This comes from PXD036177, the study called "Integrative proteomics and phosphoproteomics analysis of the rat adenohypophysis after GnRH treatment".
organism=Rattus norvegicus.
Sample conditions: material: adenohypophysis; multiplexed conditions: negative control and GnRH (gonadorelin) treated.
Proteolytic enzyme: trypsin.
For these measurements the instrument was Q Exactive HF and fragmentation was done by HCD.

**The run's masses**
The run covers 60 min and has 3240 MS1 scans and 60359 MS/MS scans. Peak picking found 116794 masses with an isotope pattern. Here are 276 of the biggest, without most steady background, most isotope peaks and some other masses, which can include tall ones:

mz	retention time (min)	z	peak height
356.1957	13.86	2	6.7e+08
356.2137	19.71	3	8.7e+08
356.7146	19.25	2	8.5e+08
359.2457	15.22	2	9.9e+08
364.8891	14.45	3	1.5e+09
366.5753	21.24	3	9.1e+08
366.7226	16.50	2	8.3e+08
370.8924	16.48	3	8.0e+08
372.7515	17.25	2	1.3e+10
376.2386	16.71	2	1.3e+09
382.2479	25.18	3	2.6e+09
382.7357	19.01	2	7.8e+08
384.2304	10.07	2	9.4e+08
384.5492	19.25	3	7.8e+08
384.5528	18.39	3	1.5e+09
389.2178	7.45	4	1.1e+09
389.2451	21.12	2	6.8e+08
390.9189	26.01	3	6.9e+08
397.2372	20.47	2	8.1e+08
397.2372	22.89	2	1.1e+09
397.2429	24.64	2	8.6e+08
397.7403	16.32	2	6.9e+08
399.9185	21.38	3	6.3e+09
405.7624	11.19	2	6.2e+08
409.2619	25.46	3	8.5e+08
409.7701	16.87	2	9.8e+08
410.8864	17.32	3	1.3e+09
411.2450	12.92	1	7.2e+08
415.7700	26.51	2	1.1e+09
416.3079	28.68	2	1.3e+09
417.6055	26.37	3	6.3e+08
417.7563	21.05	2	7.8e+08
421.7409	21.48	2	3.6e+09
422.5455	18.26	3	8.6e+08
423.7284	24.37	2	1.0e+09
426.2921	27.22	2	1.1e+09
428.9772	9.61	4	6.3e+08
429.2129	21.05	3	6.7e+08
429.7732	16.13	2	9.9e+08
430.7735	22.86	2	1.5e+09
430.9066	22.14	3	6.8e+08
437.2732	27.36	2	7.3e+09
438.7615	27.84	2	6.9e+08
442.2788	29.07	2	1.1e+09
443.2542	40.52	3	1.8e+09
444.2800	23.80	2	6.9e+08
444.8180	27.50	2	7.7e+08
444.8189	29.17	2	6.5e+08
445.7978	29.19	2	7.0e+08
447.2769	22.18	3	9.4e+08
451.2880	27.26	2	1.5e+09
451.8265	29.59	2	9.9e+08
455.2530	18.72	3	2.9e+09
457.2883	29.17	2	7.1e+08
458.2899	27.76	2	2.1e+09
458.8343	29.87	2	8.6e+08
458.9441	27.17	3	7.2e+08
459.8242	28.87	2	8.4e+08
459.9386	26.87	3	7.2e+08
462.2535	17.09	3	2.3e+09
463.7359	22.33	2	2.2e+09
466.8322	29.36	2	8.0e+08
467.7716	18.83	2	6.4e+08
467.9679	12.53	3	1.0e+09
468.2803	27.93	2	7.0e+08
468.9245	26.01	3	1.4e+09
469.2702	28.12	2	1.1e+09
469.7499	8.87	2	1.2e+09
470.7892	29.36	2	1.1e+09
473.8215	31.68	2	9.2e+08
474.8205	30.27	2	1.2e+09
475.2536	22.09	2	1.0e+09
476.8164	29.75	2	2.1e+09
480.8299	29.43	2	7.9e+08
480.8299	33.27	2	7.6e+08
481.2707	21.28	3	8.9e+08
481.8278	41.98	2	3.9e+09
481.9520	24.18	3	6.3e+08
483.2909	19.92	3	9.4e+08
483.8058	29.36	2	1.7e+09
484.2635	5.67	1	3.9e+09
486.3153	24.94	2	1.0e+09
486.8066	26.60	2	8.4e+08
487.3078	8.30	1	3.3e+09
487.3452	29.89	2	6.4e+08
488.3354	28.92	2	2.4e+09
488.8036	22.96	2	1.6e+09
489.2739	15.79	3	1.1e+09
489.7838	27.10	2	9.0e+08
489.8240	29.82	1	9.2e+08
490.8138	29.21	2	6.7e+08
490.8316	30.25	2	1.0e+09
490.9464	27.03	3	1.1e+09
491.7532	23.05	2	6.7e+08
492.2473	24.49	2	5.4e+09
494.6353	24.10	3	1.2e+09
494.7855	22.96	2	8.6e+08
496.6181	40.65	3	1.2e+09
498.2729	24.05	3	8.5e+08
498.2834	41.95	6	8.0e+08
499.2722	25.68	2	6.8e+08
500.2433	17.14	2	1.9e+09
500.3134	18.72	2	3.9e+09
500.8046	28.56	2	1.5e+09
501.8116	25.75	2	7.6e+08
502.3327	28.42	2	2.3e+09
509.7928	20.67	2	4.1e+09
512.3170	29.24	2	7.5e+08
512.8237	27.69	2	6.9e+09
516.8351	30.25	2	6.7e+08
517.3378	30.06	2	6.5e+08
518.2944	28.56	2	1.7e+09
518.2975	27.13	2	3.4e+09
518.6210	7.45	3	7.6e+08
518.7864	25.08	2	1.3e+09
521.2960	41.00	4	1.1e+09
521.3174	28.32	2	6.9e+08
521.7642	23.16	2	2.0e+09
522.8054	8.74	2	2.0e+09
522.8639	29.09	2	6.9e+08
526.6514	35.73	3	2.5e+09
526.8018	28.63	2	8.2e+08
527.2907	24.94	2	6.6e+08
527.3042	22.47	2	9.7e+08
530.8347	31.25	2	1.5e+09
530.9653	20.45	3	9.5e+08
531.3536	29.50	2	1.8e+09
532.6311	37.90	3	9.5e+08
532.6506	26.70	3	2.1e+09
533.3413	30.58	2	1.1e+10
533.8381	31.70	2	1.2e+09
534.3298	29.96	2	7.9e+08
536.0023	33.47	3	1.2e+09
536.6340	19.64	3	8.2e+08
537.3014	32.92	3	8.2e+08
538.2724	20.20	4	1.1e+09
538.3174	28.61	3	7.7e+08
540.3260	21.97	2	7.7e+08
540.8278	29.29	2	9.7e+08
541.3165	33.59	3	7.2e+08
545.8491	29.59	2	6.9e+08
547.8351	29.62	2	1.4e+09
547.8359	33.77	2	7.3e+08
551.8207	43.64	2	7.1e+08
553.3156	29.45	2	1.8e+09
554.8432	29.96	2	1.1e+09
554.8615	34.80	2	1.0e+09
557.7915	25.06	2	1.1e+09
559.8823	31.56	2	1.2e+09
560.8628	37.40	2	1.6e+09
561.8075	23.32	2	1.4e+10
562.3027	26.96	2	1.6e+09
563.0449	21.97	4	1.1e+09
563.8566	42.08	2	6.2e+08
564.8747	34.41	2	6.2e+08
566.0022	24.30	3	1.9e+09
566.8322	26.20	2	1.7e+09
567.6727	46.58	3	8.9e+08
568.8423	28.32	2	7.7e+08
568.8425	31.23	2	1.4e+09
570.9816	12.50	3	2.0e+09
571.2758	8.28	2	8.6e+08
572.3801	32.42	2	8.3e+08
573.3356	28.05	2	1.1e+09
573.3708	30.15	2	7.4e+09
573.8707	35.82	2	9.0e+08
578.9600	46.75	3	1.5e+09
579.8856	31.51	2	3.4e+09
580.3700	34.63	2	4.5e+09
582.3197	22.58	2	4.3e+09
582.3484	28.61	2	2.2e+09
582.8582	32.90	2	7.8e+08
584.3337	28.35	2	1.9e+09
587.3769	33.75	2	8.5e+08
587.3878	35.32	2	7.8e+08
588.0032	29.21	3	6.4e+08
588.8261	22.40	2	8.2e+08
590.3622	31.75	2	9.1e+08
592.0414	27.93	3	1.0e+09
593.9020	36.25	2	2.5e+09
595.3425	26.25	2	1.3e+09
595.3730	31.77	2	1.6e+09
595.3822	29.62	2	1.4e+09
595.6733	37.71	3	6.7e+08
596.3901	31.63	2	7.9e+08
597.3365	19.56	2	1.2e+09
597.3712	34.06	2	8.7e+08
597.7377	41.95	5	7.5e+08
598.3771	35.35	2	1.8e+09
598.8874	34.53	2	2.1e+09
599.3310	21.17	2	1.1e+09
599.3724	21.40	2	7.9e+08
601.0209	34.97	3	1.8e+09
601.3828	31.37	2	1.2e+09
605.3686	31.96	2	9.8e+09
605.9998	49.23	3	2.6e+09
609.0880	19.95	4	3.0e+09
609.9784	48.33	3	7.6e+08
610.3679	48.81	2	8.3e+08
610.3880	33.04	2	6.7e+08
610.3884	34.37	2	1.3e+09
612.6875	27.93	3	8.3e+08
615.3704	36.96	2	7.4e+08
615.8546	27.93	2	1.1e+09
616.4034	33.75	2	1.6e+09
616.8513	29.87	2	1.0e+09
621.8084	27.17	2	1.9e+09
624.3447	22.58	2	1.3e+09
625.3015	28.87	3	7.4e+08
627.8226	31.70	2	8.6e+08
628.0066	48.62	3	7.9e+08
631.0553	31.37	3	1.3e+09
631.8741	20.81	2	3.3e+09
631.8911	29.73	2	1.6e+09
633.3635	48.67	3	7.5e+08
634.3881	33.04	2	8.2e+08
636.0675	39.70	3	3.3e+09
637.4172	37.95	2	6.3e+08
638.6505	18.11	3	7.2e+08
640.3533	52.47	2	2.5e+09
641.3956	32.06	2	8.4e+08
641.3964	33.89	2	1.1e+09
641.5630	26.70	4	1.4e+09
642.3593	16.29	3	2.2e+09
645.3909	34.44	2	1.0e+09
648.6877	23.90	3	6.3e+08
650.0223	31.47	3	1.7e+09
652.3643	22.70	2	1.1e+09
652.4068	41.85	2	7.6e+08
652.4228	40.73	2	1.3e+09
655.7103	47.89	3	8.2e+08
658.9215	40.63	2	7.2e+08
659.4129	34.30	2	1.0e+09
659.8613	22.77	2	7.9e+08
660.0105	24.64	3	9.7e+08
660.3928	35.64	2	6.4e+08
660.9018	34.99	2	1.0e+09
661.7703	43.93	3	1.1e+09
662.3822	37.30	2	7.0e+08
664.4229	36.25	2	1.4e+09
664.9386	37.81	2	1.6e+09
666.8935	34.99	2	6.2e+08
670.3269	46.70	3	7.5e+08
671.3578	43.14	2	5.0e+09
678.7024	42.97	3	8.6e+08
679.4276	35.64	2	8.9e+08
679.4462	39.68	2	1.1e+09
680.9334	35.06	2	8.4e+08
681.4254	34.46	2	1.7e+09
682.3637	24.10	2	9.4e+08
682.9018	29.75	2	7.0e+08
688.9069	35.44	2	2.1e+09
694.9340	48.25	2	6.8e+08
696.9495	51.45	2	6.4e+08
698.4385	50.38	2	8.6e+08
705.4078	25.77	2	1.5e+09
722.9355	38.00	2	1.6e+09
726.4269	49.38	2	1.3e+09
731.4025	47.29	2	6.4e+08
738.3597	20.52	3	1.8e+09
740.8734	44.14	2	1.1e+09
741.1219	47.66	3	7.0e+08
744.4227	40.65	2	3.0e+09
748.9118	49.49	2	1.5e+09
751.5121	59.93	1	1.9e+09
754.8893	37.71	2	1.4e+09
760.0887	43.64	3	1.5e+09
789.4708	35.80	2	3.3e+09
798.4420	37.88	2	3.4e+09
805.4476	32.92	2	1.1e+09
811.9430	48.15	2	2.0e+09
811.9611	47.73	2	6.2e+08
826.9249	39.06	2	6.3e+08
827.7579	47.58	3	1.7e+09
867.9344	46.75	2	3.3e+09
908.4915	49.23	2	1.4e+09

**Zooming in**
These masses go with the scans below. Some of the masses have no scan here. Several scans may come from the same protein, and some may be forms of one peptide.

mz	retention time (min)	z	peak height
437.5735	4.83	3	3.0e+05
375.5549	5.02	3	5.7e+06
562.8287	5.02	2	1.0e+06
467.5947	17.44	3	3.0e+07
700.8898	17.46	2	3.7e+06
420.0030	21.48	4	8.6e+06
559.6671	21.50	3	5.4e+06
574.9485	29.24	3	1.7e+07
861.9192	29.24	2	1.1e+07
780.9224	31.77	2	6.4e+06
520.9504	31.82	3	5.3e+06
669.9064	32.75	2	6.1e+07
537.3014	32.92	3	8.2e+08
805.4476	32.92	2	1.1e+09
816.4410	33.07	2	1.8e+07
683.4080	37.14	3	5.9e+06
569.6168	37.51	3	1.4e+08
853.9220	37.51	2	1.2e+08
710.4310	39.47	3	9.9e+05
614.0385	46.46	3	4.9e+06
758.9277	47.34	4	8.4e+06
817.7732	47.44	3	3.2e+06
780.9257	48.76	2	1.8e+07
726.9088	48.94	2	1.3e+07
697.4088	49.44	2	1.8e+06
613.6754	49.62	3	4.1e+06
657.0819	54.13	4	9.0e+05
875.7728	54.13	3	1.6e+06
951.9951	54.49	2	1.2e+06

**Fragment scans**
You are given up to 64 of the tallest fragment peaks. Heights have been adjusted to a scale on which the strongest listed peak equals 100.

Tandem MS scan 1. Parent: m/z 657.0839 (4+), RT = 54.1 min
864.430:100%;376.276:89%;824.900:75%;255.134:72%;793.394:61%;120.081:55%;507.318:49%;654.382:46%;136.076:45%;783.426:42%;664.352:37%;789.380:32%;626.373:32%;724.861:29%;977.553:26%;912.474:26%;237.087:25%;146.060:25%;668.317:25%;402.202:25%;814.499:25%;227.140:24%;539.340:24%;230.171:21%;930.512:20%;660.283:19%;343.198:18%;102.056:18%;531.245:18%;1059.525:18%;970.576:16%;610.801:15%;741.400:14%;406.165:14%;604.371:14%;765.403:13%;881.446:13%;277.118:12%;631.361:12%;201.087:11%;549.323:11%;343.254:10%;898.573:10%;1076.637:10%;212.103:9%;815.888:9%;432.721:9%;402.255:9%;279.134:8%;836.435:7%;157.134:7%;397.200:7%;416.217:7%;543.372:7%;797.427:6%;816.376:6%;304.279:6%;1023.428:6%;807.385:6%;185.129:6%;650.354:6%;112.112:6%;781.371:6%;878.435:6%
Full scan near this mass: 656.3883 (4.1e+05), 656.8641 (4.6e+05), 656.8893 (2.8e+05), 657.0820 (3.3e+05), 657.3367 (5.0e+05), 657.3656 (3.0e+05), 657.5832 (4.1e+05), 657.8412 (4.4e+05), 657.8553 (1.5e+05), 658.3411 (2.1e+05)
Possible sequences:
1) [+229.1629]-TAFDEAIAELDTLNEDSYK[+229.1629] + a sodium ion in place of a proton (+21.982 Da) (site open), 0.90
Labelled peaks: 376.276 (y1+); 539.340 (y2+); 626.373 (y3+); 741.400 (y4+); 668.317 (y9++); 724.861 (y10++); 789.380 (y11++); 824.900 (y12++); 881.446 (y13++); 402.255 (b2+); 549.323 (b3+); 664.352 (b4+); 793.394 (b5+); 864.430 (b6+); 815.888 (y12-H2O++); 765.403 (a5+); 836.435 (a6+); 157.134 (int. AI-CO); 185.129 (int. AI); 201.087 (int. EA); 102.056 (immonium E); 120.081 (immonium F); 136.076 (immonium Y); 230.171 (tag ion)

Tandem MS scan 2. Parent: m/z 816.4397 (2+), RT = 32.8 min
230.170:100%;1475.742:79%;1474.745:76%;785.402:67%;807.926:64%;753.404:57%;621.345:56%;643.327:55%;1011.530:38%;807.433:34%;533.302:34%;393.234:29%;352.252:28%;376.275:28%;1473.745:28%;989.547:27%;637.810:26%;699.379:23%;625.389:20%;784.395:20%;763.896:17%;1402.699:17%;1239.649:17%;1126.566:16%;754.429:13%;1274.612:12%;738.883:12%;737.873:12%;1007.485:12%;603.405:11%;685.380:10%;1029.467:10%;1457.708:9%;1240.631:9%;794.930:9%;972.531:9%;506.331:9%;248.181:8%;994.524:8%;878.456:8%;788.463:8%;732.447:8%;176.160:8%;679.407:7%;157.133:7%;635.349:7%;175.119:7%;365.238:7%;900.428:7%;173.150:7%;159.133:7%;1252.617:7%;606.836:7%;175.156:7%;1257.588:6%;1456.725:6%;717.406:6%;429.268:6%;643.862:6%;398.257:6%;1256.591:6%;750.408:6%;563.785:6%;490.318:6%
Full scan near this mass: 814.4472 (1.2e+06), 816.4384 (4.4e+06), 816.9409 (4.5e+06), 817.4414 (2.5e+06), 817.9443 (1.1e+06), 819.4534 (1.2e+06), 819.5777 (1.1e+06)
Possible sequences:
1) [+229.1629]-YIDQEELNK[+229.1629] with a sodium ion in place of a proton (+21.982 Da) (unlocalised), 0.90
Labelled peaks: 376.275 (y1+); 490.318 (y2+); 603.405 (y3+); 754.429 (y4+); 1011.530 (y6+); 1126.566 (y7+); 563.785 (y7++); 1239.649 (y8+); 393.234 (b1+); 621.345 (b3+); 878.456 (b5+); 1029.467 (b6+); 1256.591 (b8+); 365.238 (a1+); 807.433 (parent-H2O++); 807.926 (parent-NH3++); 230.170 (tag ion); 1257.588 (b8+ iso1)

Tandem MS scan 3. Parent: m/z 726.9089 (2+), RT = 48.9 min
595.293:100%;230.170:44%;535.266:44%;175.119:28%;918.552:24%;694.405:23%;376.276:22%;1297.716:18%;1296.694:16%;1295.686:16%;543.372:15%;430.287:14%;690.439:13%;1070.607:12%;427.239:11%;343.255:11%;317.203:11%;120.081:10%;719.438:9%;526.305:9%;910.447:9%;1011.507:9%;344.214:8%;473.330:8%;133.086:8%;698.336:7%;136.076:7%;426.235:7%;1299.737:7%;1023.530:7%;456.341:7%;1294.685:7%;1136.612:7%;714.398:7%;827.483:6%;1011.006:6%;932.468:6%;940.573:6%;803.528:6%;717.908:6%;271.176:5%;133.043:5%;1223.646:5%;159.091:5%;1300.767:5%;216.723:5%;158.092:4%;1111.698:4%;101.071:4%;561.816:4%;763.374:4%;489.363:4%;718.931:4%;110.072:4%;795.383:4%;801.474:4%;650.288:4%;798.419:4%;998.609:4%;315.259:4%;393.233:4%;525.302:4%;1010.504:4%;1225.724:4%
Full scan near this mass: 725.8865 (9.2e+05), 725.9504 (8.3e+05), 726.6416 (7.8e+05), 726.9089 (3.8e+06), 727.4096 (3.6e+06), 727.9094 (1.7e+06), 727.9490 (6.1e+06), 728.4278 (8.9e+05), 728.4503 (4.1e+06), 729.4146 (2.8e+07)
Possible sequences:
1) [+229.1629]-SLLFLDSC[+57.0215]LR, 0.99
Labelled peaks: 175.119 (y1+); 535.266 (y4+); 650.288 (y5+); 763.374 (y6+); 910.447 (y7+); 1023.530 (y8+); 1136.612 (y9+); 317.203 (b1+); 430.287 (b2+); 543.372 (b3+); 690.439 (b4+); 803.528 (b5+); 918.552 (b6+); 158.092 (y1-NH3+); 271.176 (y2-NH3+); 717.908 (parent-H2O++); 120.081 (immonium F); 133.043 (immonium C(cam)); 230.170 (tag ion)

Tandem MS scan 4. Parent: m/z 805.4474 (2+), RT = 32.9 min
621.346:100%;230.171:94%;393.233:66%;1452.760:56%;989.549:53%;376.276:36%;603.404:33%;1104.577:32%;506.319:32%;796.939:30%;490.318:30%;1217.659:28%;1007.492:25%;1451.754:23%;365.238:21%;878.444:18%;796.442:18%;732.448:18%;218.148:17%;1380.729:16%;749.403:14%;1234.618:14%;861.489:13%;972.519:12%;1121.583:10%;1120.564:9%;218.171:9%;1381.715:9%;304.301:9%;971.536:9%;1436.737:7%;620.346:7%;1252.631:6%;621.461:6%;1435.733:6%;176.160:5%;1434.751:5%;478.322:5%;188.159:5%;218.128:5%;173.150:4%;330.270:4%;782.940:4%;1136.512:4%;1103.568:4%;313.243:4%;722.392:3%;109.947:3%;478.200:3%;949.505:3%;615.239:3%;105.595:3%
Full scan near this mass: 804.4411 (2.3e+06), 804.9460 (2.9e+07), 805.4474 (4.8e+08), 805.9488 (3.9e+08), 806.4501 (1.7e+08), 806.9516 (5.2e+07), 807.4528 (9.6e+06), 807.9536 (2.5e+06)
Against scan 2, this peptide measures about 21.98 Da lighter. Shared peaks include scan 2's b1+, b3+, b5+, y1+, y2+ and y3+. Moved by the same mass: that scan's b6+ to 1007.492, b8+ to 1234.618, y4+ to 732.448, y6+ to 989.549, y7+ to 1104.577.
Possible sequences:
1) [+229.1629]-YIDQEELNK[+229.1629], 0.99
Labelled peaks: 376.276 (y1+); 490.318 (y2+); 603.404 (y3+); 732.448 (y4+); 861.489 (y5+); 989.549 (y6+); 1104.577 (y7+); 1217.659 (y8+); 393.233 (b1+); 506.319 (b2+); 621.346 (b3+); 749.403 (b4+); 878.444 (b5+); 1007.492 (b6+); 1120.564 (b7+); 1234.618 (b8+); 971.536 (y6-H2O+); 972.519 (y6-NH3+); 365.238 (a1+); 478.322 (a2+); 796.442 (parent-H2O++); 796.939 (parent-NH3++); 230.171 (tag ion)

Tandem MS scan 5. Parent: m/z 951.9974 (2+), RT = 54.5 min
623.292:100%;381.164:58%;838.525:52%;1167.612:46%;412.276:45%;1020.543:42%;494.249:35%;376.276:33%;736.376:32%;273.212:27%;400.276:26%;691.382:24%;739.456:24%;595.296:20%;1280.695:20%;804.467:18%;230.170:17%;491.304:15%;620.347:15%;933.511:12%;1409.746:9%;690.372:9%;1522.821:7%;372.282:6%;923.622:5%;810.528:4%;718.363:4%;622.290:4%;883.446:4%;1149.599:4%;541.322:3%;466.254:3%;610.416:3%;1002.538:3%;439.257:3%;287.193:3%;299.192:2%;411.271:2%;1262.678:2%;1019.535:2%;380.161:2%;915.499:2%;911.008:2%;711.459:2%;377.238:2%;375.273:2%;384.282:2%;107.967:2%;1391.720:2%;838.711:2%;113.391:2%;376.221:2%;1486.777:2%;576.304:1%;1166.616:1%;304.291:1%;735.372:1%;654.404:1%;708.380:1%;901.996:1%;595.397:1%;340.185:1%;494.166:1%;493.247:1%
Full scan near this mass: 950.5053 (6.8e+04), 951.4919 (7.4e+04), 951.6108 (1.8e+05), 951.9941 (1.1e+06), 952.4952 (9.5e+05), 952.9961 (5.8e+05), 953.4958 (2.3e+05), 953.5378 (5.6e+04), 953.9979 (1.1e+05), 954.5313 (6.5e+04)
Possible sequences:
1) [+229.1629]-C[+47.9847]LELFSELAEDK[+229.1629], 0.90
Labelled peaks: 376.276 (y1+); 491.304 (y2+); 620.347 (y3+); 691.382 (y4+); 804.467 (y5+); 933.511 (y6+); 1020.543 (y7+); 1167.612 (y8+); 1280.695 (y9+); 1409.746 (y10+); 1522.821 (y11+); 381.164 (b1+); 494.249 (b2+); 623.292 (b3+); 736.376 (b4+); 883.446 (b5+); 915.499 (y6-H2O+); 1002.538 (y7-H2O+); 1149.599 (y8-H2O+); 1262.678 (y9-H2O+); 1391.720 (y10-H2O+); 718.363 (b4-H2O+); 466.254 (a2+); 595.296 (a3+); 708.380 (a4+); 230.170 (tag ion)

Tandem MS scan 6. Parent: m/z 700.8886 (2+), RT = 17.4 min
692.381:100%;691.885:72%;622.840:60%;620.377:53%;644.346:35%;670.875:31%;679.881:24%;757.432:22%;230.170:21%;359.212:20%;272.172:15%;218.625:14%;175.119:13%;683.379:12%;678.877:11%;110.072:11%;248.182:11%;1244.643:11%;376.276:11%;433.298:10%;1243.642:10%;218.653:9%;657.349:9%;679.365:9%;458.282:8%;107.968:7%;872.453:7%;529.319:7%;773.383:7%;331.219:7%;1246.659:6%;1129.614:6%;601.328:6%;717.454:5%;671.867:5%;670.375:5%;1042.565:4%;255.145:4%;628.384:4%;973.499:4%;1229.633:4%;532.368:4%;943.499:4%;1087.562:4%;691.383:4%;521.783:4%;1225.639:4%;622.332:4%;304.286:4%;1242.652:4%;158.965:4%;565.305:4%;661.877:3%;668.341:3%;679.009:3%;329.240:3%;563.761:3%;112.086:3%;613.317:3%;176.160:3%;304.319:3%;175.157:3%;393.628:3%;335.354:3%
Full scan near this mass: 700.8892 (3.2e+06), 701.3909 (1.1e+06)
Possible sequences:
1) [+229.1629]-EVADEVTRPR, 0.99
Labelled peaks: 175.119 (y1+); 272.172 (y2+); 628.384 (y5+); 757.432 (y6+); 943.499 (y8+); 1042.565 (y9+); 521.783 (y9++); 359.212 (b1+); 458.282 (b2+); 529.319 (b3+); 644.346 (b4+); 773.383 (b5+); 872.453 (b6+); 973.499 (b7+); 1129.614 (b8+); 565.305 (b8++); 255.145 (y2-NH3+); 331.219 (a1+); 691.885 (parent-H2O++); 692.381 (parent-NH3++); 112.086 (immonium R-NH3); 230.170 (tag ion)

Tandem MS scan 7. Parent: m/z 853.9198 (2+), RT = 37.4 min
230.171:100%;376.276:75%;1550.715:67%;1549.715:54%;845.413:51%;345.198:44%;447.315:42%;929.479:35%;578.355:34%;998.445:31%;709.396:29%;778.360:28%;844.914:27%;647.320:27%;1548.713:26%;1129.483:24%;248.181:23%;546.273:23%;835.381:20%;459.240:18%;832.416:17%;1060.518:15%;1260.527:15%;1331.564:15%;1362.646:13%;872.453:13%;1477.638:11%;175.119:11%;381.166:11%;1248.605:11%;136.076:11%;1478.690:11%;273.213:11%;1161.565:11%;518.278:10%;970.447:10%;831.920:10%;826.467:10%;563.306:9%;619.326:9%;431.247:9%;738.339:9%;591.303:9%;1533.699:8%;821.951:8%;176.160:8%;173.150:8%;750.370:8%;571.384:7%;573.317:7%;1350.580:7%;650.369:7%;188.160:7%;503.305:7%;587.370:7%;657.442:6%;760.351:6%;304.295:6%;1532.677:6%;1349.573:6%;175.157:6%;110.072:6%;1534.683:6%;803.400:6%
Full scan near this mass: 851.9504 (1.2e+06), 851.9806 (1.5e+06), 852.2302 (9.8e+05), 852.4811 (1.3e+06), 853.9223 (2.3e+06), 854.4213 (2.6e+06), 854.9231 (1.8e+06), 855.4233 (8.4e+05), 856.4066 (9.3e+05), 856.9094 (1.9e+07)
Possible sequences:
1) [+229.1629]-DNSTMGYMMAK[+229.1629], 0.99
Labelled peaks: 376.276 (y1+); 447.315 (y2+); 578.355 (y3+); 709.396 (y4+); 872.453 (y5+); 929.479 (y6+); 1060.518 (y7+); 1161.565 (y8+); 1248.605 (y9+); 1362.646 (y10+); 345.198 (b1+); 459.240 (b2+); 546.273 (b3+); 647.320 (b4+); 778.360 (b5+); 835.381 (b6+); 998.445 (b7+); 1129.483 (b8+); 1260.527 (b9+); 1331.564 (b10+); 760.351 (b5-H2O+); 431.247 (a2+); 518.278 (a3+); 619.326 (a4+); 750.370 (a5+); 970.447 (a7+); 844.914 (parent-H2O++); 845.413 (parent-NH3++); 136.076 (immonium Y); 230.171 (tag ion)

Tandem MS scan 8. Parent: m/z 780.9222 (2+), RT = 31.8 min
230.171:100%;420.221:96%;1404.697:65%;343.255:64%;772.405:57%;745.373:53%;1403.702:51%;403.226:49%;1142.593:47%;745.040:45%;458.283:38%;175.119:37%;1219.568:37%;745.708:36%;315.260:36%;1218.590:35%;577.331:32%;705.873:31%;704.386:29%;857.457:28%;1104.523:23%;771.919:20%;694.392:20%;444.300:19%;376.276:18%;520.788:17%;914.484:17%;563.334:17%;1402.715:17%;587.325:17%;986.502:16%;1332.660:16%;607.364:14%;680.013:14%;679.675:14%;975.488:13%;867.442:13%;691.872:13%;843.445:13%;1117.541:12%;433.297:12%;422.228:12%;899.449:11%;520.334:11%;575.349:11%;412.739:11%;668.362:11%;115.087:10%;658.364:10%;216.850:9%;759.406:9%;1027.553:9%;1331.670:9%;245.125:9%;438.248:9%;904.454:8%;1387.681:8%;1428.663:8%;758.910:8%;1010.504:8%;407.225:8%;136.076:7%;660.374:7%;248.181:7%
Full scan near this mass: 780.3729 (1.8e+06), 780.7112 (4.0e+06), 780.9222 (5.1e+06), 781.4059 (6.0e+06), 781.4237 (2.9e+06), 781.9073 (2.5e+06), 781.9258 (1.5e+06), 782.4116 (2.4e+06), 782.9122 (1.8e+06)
Possible sequences:
1) [+229.1629]-ITMEYSSSGK[+229.1629], 0.99
Labelled peaks: 376.276 (y1+); 433.297 (y2+); 520.334 (y3+); 607.364 (y4+); 694.392 (y5+); 857.457 (y6+); 986.502 (y7+); 1117.541 (y8+); 1218.590 (y9+); 343.255 (b1+); 444.300 (b2+); 575.349 (b3+); 704.386 (b4+); 867.442 (b5+); 315.260 (a1+); 771.919 (parent-H2O++); 772.405 (parent-NH3++); 136.076 (immonium Y); 230.171 (tag ion)
Likely co-fragmented peptide: [+229.1629]-LDEANAALDSASR [z=2] - 175.119 (y1+); 420.221 (y4+); 458.283 (b2+); 587.325 (b3+); 658.364 (b4+); 843.445 (b6+); 904.454 (y9+); 914.484 (b7+); 975.488 (y10+); 1104.523 (y11+); 1142.593 (b9+)

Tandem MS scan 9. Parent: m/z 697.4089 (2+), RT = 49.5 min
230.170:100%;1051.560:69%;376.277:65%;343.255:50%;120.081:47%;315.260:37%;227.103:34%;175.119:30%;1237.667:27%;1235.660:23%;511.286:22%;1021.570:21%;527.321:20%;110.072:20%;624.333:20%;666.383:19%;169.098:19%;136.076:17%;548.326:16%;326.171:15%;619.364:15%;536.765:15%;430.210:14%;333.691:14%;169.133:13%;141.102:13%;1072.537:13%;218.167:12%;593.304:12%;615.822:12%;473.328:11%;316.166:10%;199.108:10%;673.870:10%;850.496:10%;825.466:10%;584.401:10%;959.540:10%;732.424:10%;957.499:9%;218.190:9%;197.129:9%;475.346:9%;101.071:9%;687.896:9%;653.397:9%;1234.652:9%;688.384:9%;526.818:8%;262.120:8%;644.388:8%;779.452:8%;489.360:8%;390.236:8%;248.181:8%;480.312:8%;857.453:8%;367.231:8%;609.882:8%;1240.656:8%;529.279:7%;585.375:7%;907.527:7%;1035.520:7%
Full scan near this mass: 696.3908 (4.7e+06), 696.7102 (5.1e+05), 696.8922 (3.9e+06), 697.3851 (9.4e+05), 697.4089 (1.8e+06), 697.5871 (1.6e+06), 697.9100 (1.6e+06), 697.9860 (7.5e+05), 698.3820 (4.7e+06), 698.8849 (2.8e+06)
Possible sequences:
1) [+229.1629]-IPEYLNFIR, 0.99
Labelled peaks: 175.119 (y1+); 825.466 (y6+); 1051.560 (y8+); 343.255 (b1+); 959.540 (b6+); 315.260 (a1+); 120.081 (immonium F); 136.076 (immonium Y); 230.170 (tag ion)

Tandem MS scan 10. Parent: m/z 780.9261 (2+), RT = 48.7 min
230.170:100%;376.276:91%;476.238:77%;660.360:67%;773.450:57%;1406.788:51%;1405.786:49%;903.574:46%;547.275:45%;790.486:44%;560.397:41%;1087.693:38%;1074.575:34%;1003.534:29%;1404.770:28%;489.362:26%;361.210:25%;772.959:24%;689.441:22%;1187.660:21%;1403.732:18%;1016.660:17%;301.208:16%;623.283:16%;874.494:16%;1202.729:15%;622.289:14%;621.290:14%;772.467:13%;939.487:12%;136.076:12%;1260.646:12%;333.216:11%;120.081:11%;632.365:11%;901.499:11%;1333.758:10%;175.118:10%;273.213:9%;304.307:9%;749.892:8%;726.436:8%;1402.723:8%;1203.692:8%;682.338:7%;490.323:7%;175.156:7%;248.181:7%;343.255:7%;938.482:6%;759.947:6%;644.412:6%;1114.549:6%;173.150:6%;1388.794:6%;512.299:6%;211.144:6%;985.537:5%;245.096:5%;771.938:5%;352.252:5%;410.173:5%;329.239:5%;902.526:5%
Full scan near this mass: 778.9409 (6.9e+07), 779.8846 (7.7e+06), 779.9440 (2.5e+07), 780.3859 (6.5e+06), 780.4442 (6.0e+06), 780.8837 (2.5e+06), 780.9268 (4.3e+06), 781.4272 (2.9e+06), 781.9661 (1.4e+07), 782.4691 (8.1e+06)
Possible sequences:
1) [+229.1629]-APFDLFENK[+229.1629] plus a sodium ion in place of a proton (+21.982 Da), site not determined, 0.90
Labelled peaks: 376.276 (y1+); 490.323 (y2+); 901.499 (y5+); 1260.646 (y8+); 301.208 (b1+); 660.360 (b4+); 773.450 (b5+); 273.213 (a1+); 632.365 (a4+); 120.081 (immonium F); 230.170 (tag ion)

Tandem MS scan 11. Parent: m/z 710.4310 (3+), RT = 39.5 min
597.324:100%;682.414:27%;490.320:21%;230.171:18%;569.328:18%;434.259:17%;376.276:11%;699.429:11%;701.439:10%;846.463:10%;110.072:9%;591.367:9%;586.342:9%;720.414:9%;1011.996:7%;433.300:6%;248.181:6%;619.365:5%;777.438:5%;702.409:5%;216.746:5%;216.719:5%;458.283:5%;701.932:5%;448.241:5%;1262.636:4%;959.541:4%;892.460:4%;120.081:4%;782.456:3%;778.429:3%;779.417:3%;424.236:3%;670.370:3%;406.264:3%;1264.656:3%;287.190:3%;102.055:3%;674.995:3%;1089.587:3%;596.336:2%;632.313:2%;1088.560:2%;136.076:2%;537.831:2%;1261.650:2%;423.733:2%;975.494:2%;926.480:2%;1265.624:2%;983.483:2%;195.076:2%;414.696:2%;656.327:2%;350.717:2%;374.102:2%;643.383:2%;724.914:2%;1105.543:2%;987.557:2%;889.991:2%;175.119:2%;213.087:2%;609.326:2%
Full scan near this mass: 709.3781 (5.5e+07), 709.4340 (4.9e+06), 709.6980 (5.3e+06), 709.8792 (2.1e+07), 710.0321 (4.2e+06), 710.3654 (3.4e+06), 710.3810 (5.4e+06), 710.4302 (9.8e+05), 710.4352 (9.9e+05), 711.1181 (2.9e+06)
Possible sequences: unidentified
Seems to contain ions of: [+229.1629]-IDQLM[+15.9949]IEM[+15.9949]DGTENK[+229.1629] [z=3] - 376.276 (y1+); 458.283 (b2+); 490.320 (y2+); 586.342 (b3+); 619.365 (y3+); 720.414 (y4+); 846.463 (b5+); 892.460 (y6+); 959.541 (b6+)

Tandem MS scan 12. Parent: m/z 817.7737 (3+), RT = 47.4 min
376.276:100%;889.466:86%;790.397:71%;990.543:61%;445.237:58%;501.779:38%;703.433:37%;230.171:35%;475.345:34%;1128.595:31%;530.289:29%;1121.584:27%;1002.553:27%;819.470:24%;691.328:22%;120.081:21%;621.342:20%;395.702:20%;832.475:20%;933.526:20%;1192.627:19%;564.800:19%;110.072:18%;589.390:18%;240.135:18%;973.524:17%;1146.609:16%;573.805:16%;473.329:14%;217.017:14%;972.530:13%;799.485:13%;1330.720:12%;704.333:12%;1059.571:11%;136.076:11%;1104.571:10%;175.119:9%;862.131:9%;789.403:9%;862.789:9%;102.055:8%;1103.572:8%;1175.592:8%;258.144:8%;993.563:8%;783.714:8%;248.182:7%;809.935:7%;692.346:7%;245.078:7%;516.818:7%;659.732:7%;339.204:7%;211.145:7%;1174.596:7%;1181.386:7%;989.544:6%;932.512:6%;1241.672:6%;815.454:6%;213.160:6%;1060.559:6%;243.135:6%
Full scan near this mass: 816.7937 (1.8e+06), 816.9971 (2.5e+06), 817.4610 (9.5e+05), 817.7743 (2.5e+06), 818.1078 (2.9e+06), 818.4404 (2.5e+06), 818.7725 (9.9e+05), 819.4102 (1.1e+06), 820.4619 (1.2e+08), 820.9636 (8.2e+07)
Possible sequences:
1) [+229.1629]-TEC[+57.0215]AVVLGSLAMGTENNVK[+229.1629], 0.99
Labelled peaks: 376.276 (y1+); 475.345 (y2+); 589.390 (y3+); 703.433 (y4+); 832.475 (y5+); 933.526 (y6+); 990.543 (y7+); 1121.584 (y8+); 1192.627 (y9+); 691.328 (b4+); 790.397 (b5+); 889.466 (b6+); 1002.553 (b7+); 1059.571 (b8+); 1146.609 (b9+); 1330.720 (b11+); 815.454 (y5-NH3+); 972.530 (y7-H2O+); 973.524 (y7-NH3+); 1103.572 (y8-H2O+); 1175.592 (y9-NH3+); 1128.595 (b9-H2O+); 1241.672 (b10-H2O+); 213.160 (int. VL); 240.135 (int. LGS-H2O); 258.144 (int. LGS); 102.055 (immonium E); 230.171 (tag ion); 1104.571 (y8-H2O+ iso1)

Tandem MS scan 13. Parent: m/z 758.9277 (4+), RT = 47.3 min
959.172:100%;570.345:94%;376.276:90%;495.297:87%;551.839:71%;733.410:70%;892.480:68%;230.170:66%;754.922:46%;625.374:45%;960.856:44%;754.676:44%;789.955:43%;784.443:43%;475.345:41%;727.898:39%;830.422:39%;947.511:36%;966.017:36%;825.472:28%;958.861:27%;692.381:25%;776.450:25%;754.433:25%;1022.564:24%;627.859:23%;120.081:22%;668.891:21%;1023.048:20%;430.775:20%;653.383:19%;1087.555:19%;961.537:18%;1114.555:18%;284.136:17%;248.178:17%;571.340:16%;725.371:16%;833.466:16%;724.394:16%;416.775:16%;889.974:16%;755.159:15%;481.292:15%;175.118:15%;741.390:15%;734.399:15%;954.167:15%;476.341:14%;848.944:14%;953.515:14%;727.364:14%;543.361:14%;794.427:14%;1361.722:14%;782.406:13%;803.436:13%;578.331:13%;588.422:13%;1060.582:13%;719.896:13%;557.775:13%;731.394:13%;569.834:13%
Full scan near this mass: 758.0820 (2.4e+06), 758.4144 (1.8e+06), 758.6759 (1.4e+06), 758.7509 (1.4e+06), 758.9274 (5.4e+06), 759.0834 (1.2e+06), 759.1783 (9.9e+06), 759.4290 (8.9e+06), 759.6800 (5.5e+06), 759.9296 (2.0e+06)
Possible sequences:
1) [+229.1629]-K[+229.1629]C[+57.0215]LELFSELAEDK[+229.1629]ENYK[+229.1629], 0.99
Labelled peaks: 376.276 (y1+); 653.383 (y3+); 570.345 (y5++); 627.859 (y6++); 692.381 (y7++); 727.898 (y8++); 784.443 (y9++); 892.480 (y11++); 966.017 (y12++); 1022.564 (y13++); 430.775 (b3++); 495.297 (b4++); 551.839 (b5++); 625.374 (b6++); 668.891 (b7++); 733.410 (b8++); 789.955 (b9++); 825.472 (b10++); 947.511 (b12++); 754.676 (parent-NH3++++); 120.081 (immonium F); 230.170 (tag ion); 754.922 (parent-NH3++++ iso1)

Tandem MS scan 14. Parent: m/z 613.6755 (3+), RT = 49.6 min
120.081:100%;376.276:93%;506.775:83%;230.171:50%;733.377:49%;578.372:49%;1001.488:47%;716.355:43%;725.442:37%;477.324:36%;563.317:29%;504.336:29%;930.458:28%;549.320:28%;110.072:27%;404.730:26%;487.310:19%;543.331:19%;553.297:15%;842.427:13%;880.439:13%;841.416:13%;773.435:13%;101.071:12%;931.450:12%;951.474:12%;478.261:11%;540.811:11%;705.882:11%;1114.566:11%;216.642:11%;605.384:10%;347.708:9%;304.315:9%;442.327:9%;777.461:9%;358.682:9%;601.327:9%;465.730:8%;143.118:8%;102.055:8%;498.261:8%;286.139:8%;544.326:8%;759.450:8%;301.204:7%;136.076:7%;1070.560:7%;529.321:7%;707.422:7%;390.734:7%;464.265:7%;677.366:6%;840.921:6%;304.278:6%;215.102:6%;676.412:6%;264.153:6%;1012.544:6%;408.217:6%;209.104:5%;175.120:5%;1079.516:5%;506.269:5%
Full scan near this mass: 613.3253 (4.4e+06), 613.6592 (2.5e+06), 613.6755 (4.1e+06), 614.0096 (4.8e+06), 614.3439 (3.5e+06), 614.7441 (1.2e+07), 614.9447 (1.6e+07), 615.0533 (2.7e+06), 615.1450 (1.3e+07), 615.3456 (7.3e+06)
Possible sequences:
1) [+229.1629]-AWNDVDALFTTK[+229.1629], 0.99
Labelled peaks: 376.276 (y1+); 477.324 (y2+); 578.372 (y3+); 725.442 (y4+); 301.204 (b1+); 601.327 (b3+); 716.355 (b4+); 930.458 (b6+); 1001.488 (b7+); 1114.566 (b8+); 707.422 (y4-H2O+); 286.139 (int. VDA); 120.081 (immonium F); 230.171 (tag ion)

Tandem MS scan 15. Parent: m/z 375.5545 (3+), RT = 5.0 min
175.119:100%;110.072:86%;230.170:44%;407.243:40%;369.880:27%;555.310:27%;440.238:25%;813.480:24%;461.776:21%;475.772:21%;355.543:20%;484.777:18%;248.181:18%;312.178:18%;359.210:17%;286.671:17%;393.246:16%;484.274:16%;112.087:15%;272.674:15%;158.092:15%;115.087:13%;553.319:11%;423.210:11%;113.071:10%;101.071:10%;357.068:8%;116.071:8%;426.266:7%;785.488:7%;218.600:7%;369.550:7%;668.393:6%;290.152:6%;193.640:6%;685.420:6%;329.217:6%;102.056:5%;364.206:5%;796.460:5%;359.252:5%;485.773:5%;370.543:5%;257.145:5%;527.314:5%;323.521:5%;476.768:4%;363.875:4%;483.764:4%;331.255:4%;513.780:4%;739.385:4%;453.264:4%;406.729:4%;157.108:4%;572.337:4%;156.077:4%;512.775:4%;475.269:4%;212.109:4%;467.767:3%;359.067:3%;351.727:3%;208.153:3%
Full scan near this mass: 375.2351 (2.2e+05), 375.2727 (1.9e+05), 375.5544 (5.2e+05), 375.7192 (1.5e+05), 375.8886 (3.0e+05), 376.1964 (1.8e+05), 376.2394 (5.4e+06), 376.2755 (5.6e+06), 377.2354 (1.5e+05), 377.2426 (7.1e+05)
Possible sequences:
1) [+229.1629]-RGEIQHR, 0.99
Labelled peaks: 175.119 (y1+); 312.178 (y2+); 440.238 (y3+); 553.319 (y4+); 739.385 (y6+); 193.640 (b1++); 572.337 (b3+); 286.671 (b3++); 685.420 (b4+); 813.480 (b5+); 407.243 (b5++); 475.772 (b6++); 157.108 (y1-H2O+); 158.092 (y1-NH3+); 423.210 (y3-NH3+); 212.109 (y3-NH3++); 426.266 (b2-NH3+); 555.310 (b3-NH3+); 668.393 (b4-NH3+); 785.488 (a5+); 369.550 (parent-H2O+++); 369.880 (parent-NH3+++); 101.071 (immonium Q); 102.056 (immonium E); 110.072 (immonium H); 112.087 (immonium R-NH3); 230.170 (tag ion)

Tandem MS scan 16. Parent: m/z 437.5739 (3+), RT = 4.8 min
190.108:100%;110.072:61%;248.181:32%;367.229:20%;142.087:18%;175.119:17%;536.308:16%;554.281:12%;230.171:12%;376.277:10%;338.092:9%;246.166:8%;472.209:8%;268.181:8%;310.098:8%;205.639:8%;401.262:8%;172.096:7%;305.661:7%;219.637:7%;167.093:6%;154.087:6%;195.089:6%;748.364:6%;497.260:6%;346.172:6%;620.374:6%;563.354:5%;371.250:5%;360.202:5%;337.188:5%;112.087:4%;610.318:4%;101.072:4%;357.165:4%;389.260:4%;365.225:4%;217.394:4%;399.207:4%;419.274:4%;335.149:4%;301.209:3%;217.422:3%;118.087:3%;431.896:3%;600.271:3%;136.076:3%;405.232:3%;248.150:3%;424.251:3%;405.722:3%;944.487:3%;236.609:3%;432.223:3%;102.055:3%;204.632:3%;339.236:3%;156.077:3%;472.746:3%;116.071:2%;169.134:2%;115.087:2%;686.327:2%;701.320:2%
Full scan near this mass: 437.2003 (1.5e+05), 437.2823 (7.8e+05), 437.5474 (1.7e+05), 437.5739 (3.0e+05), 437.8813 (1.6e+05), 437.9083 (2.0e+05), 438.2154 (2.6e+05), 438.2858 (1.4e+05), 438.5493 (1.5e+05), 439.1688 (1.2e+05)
Possible sequences:
1) [+229.1629]-HPVGHGHGQR, 0.99
Labelled peaks: 175.119 (y1+); 360.202 (y3+); 497.260 (y4+); 554.281 (y5+); 346.172 (y6++); 748.364 (y7+); 944.487 (y9+); 472.746 (y9++); 367.229 (b1+); 563.354 (b3+); 620.374 (b4+); 339.236 (a1+); 431.896 (parent-NH3+++); 101.072 (immonium Q); 110.072 (immonium H); 112.087 (immonium R-NH3); 230.171 (tag ion)

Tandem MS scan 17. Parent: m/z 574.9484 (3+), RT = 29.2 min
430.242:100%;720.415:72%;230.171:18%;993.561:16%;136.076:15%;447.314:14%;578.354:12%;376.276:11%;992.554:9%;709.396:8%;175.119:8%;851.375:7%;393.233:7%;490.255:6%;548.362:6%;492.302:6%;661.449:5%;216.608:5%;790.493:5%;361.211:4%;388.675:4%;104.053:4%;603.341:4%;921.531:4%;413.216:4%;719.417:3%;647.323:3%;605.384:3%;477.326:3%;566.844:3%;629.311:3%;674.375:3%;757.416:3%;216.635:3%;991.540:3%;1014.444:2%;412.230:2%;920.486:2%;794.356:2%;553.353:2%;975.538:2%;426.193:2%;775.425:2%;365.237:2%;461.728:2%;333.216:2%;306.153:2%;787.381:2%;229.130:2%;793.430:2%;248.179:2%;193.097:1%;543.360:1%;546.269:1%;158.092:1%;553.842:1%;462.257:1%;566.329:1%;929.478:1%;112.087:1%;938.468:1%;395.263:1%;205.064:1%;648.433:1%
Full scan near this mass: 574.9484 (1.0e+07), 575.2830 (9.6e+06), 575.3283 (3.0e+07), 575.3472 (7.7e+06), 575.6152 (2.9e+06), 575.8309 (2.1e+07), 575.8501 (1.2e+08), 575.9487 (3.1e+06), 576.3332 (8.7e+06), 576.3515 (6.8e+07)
Compared with scan 7, the neutral mass is about 16.00 Da heavier. The peaks in common include that scan's b3+, b4+, y1+, y2+, y3+, y4+ and y6+. Shifted by that mass: scan 7's b5+ to 794.356, b6+ to 851.375, b7+ to 1014.444.
Possible sequences:
1) [+229.1629]-DNSTM[+15.9949]GYMMAK[+229.1629], 0.99
Labelled peaks: 376.276 (y1+); 447.314 (y2+); 578.354 (y3+); 709.396 (y4+); 929.478 (y6+); 546.269 (b3+); 647.323 (b4+); 794.356 (b5+); 851.375 (b6+); 1014.444 (b7+); 629.311 (b4-H2O+); 787.381 (b6-CH4SO+); 104.053 (immonium M); 136.076 (immonium Y); 230.171 (tag ion)

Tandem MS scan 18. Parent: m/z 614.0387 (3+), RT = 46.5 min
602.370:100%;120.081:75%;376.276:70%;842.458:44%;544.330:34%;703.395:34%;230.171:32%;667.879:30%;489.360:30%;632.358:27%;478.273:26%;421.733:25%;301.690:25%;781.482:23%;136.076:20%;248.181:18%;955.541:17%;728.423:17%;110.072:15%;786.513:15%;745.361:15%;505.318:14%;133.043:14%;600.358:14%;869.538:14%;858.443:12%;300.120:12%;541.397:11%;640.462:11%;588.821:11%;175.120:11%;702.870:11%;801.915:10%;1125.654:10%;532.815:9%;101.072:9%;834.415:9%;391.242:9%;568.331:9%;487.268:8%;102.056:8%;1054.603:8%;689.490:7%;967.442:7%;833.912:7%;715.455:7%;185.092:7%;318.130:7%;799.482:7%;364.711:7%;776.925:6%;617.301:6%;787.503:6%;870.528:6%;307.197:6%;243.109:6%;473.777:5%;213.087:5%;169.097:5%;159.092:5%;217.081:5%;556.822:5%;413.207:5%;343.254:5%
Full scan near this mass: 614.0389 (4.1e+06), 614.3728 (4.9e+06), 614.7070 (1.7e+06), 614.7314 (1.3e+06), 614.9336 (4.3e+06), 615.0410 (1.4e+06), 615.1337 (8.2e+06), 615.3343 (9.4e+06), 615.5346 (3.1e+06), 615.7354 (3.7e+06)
Possible sequences:
1) [+229.1629]-QELQNLVAIPEK[+229.1629], 0.99
Labelled peaks: 376.276 (y1+); 505.318 (y2+); 602.370 (y3+); 301.690 (y3++); 715.455 (y4+); 487.268 (b2+); 600.358 (b3+); 728.423 (b4+); 842.458 (b5+); 955.541 (b6+); 1054.603 (b7+); 1125.654 (b8+); 101.072 (immonium Q); 102.056 (immonium E); 230.171 (tag ion)

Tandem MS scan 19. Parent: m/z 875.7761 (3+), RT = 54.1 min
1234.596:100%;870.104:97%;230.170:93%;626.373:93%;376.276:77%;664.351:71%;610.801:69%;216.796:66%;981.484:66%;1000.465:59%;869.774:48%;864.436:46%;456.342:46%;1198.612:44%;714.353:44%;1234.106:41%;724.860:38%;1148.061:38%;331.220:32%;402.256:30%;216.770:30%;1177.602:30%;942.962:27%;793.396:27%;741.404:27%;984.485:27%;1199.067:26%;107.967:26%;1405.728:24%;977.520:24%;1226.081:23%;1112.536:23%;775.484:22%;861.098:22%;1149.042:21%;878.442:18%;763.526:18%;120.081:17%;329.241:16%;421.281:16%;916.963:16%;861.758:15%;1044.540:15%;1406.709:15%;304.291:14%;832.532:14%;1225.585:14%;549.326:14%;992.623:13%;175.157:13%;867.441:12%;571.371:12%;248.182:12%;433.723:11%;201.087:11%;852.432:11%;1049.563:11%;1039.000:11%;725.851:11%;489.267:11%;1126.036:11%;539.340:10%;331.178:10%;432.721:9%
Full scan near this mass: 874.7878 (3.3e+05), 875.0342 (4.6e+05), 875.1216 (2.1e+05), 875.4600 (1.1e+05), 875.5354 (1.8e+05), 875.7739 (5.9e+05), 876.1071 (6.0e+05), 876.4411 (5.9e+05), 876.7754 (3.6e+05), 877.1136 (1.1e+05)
The same neutral mass as scan 1, at another charge and at about the same time. Shared peaks include scan 1's b4+, b5+, b6+, y1+, y2+, y3+, y4+ and y10++.
Possible sequences:
1) [+229.1629]-TAFDEAIAELDTLNEDSYK[+229.1629] and a sodium ion in place of a proton (+21.982 Da), position not fixed by the fragments, 0.90
Labelled peaks: 376.276 (y1+); 539.340 (y2+); 626.373 (y3+); 741.404 (y4+); 984.485 (y6+); 1198.612 (y8+); 724.860 (y10++); 916.963 (y14++); 981.484 (y15++); 1039.000 (y16++); 1112.536 (y17++); 1148.061 (y18++); 331.220 (b1+); 402.256 (b2+); 549.326 (b3+); 664.351 (b4+); 793.396 (b5+); 864.436 (b6+); 977.520 (b7+); 1177.602 (b9+); 852.432 (y5-H2O+); 869.774 (parent-H2O+++); 870.104 (parent-NH3+++); 201.087 (int. EA); 120.081 (immonium F); 230.170 (tag ion)

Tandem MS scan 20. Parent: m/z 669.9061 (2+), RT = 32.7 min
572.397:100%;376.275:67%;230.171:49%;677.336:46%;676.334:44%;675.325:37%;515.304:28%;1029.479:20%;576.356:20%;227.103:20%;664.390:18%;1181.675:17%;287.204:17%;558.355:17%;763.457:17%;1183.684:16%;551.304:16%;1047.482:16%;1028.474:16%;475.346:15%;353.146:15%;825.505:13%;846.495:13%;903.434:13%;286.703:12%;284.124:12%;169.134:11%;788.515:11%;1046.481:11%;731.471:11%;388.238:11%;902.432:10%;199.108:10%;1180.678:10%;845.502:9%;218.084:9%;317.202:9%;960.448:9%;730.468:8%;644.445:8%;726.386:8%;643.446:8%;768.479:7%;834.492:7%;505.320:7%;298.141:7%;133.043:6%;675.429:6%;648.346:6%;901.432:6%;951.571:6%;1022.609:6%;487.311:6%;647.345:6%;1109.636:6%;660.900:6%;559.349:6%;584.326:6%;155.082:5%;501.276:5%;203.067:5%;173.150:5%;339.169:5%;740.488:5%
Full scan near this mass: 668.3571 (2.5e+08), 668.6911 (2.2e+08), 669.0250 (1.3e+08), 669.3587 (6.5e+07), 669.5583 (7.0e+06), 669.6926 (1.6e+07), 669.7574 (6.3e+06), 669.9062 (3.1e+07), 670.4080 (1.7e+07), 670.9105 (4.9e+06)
Possible sequences:
1) [+229.1629]-SAYLVAEK[+229.1629], 0.99
Labelled peaks: 376.275 (y1+); 505.320 (y2+); 576.356 (y3+); 675.429 (y4+); 788.515 (y5+); 951.571 (y6+); 1022.609 (y7+); 317.202 (b1+); 388.238 (b2+); 551.304 (b3+); 664.390 (b4+); 763.457 (b5+); 834.492 (b6+); 487.311 (y2-H2O+); 660.900 (parent-H2O++); 230.171 (tag ion)

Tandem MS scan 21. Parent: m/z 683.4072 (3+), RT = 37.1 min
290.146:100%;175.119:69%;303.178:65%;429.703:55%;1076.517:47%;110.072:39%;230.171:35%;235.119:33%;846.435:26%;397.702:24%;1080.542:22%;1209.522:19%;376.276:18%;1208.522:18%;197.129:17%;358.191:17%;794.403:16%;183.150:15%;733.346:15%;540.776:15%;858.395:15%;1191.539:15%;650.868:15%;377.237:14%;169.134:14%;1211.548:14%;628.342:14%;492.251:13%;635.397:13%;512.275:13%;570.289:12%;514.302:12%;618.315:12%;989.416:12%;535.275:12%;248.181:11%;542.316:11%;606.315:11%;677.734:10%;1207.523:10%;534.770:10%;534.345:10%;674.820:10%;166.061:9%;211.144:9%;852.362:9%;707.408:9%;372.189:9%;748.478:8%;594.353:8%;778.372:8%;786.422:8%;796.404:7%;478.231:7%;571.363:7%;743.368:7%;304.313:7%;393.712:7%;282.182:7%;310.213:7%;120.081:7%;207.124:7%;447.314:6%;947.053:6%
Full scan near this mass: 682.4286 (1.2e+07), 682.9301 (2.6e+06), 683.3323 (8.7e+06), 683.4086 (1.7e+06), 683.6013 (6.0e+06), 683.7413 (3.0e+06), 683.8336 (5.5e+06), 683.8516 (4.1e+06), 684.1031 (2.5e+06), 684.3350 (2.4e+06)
Possible sequences:
1) [+229.1629]-DK[+229.1629]PIEMQLTSAK[+229.1629], 0.90
Labelled peaks: 376.276 (y1+); 447.314 (y2+); 534.345 (y3+); 635.397 (y4+); 748.478 (y5+); 650.868 (b7++); 707.408 (b8++); 677.734 (parent-NH3+++); 230.171 (tag ion)
Likely co-fragmented peptide: [+229.1629]-SAM[+15.9949]AHDPIAPVLSDPHLDTVDQR [z=4] - 175.119 (y1+); 303.178 (y2+); 535.275 (b3+); 606.315 (b4+); 733.346 (y6+); 743.368 (b5+); 846.435 (y7+); 858.395 (b6+); 1080.542 (y9+)

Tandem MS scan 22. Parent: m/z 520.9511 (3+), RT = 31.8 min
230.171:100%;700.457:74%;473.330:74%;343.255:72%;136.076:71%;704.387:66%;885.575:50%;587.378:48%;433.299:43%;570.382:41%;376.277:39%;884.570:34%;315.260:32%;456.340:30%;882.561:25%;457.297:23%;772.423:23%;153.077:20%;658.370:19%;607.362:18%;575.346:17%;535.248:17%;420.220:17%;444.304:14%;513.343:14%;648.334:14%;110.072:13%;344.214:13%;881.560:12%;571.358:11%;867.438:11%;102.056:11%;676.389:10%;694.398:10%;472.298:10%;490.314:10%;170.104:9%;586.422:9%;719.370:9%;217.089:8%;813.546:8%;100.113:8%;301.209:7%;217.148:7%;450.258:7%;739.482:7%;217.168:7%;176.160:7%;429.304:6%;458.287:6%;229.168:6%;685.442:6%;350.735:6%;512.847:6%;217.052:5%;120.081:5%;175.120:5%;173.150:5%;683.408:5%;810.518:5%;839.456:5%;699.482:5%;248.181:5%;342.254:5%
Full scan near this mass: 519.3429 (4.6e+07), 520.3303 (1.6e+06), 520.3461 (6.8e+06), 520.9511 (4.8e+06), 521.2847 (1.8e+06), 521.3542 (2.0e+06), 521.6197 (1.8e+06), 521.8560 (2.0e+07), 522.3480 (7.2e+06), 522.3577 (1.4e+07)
Same neutral mass as scan 8, in a different charge state and at about the same time. Shared peaks include scan 8's b1+, b2+, b3+, b4+, y1+, y2+, y4+ and y5+.
Possible sequences:
1) [+229.1629]-ITMEYSSSGK[+229.1629], 0.99
Labelled peaks: 376.277 (y1+); 433.299 (y2+); 607.362 (y4+); 694.398 (y5+); 343.255 (b1+); 444.304 (b2+); 575.346 (b3+); 704.387 (b4+); 676.389 (y5-H2O+); 839.456 (y6-H2O+); 315.260 (a1+); 102.056 (immonium E); 136.076 (immonium Y); 230.171 (tag ion)

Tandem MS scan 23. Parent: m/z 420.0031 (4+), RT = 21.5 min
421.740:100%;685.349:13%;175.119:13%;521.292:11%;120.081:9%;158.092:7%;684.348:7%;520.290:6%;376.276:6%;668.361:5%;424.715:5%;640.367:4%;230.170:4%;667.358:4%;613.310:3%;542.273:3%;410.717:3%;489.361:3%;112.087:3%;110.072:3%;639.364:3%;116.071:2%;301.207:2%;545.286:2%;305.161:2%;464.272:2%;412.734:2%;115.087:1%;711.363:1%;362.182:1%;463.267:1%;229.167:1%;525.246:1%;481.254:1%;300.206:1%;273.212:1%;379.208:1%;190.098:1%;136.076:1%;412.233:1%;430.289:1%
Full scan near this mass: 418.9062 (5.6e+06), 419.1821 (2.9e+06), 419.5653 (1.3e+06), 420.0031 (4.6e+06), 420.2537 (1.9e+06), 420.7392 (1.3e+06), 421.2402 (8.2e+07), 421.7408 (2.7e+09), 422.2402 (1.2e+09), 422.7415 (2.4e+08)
Possible sequences:
1) [+229.1629]-THNEHLAGVLK[+229.1629], 0.90
Labelled peaks: 376.276 (y1+); 489.361 (y2+); 711.363 (b4+); 424.715 (b5++); 481.254 (b6++); 545.286 (b8++); 110.072 (immonium H); 230.170 (tag ion)

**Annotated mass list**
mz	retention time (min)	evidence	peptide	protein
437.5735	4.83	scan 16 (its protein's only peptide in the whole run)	[+229.1629]-HPVGHGHGQR	Kng1 (rests on one peptide)
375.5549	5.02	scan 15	[+229.1629]-RGEIQHR	Mcm5
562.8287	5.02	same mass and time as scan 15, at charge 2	[+229.1629]-RGEIQHR	Mcm5
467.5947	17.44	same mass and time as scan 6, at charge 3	[+229.1629]-EVADEVTRPR	Mcm5
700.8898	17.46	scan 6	[+229.1629]-EVADEVTRPR	Mcm5
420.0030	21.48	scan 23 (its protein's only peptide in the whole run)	[+229.1629]-THNEHLAGVLK[+229.1629]	Gtf2e2 (rests on one peptide)
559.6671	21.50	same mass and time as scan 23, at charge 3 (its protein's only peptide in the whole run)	[+229.1629]-THNEHLAGVLK[+229.1629]	Gtf2e2 (rests on one peptide)
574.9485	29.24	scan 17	[+229.1629]-DNSTM[+15.9949]GYMMAK[+229.1629]	Hsp90ab1
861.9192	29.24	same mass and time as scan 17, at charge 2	[+229.1629]-DNSTM[+15.9949]GYMMAK[+229.1629]	Hsp90ab1
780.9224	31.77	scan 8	[+229.1629]-ITMEYSSSGK[+229.1629]	Grsf1
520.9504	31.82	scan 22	[+229.1629]-ITMEYSSSGK[+229.1629]	Grsf1
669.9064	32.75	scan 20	[+229.1629]-SAYLVAEK[+229.1629]	Hsp90ab1 (or a close relative)
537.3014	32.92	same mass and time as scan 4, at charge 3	[+229.1629]-YIDQEELNK[+229.1629]	Hsp90ab1 (or a close relative)
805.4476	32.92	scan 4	[+229.1629]-YIDQEELNK[+229.1629]	Hsp90ab1 (or a close relative)
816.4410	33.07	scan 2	[+229.1629]-YIDQEELNK[+229.1629] with a sodium ion in place of a proton (+21.982 Da) (unlocalised)	Hsp90ab1 (or a close relative)
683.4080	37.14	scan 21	[+229.1629]-DK[+229.1629]PIEMQLTSAK[+229.1629]	Armc8
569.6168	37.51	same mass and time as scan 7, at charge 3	[+229.1629]-DNSTMGYMMAK[+229.1629]	Hsp90ab1
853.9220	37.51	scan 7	[+229.1629]-DNSTMGYMMAK[+229.1629]	Hsp90ab1
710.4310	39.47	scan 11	unassigned	-
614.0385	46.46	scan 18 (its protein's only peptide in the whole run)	[+229.1629]-QELQNLVAIPEK[+229.1629]	Bmerb1 (rests on one peptide)
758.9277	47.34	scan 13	[+229.1629]-K[+229.1629]C[+57.0215]LELFSELAEDK[+229.1629]ENYK[+229.1629]	Hsp90ab1
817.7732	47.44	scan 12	[+229.1629]-TEC[+57.0215]AVVLGSLAMGTENNVK[+229.1629]	Armc8
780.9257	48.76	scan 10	[+229.1629]-APFDLFENK[+229.1629] and a sodium ion in place of a proton (+21.982 Da), position not fixed by the fragments	Hsp90ab1
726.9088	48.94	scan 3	[+229.1629]-SLLFLDSC[+57.0215]LR	Qtrt2
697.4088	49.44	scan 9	[+229.1629]-IPEYLNFIR	Hsp90ab1 (or a close relative)
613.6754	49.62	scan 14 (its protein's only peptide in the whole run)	[+229.1629]-AWNDVDALFTTK[+229.1629]	Vipas39 (rests on one peptide)
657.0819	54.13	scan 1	[+229.1629]-TAFDEAIAELDTLNEDSYK[+229.1629] + a sodium ion in place of a proton (+21.982 Da) (site open)	Ywhaq
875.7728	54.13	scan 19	[+229.1629]-TAFDEAIAELDTLNEDSYK[+229.1629] with a sodium ion in place of a proton (+21.982 Da) (unlocalised)	Ywhaq
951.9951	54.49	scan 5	[+229.1629]-C[+47.9847]LELFSELAEDK[+229.1629]	Hsp90ab1

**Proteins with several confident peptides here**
- Scans 2, 4, 5, 7, 9, 10, 13, 17 and 20: 7 peptides of Heat shock protein HSP 90-beta (Hsp90ab1, P34058). These scans cover residues 135-142, 276-284, 339-347, 370-378, 411-427 and 613-623 of its 724 residues. 3 of the peptides could also come from a close relative.
- Scans 6 and 15: 2 peptides of DNA replication licensing factor MCM5 (Mcm5, A0ABK0M285). These scans cover residues 105-114 and 718-724 of its 752 residues.
- Scans 12 and 21: 2 peptides of Armadillo repeat-containing protein 8 (Armc8, F1M943). These scans cover residues 81-99 and 247-258 of its 673 residues.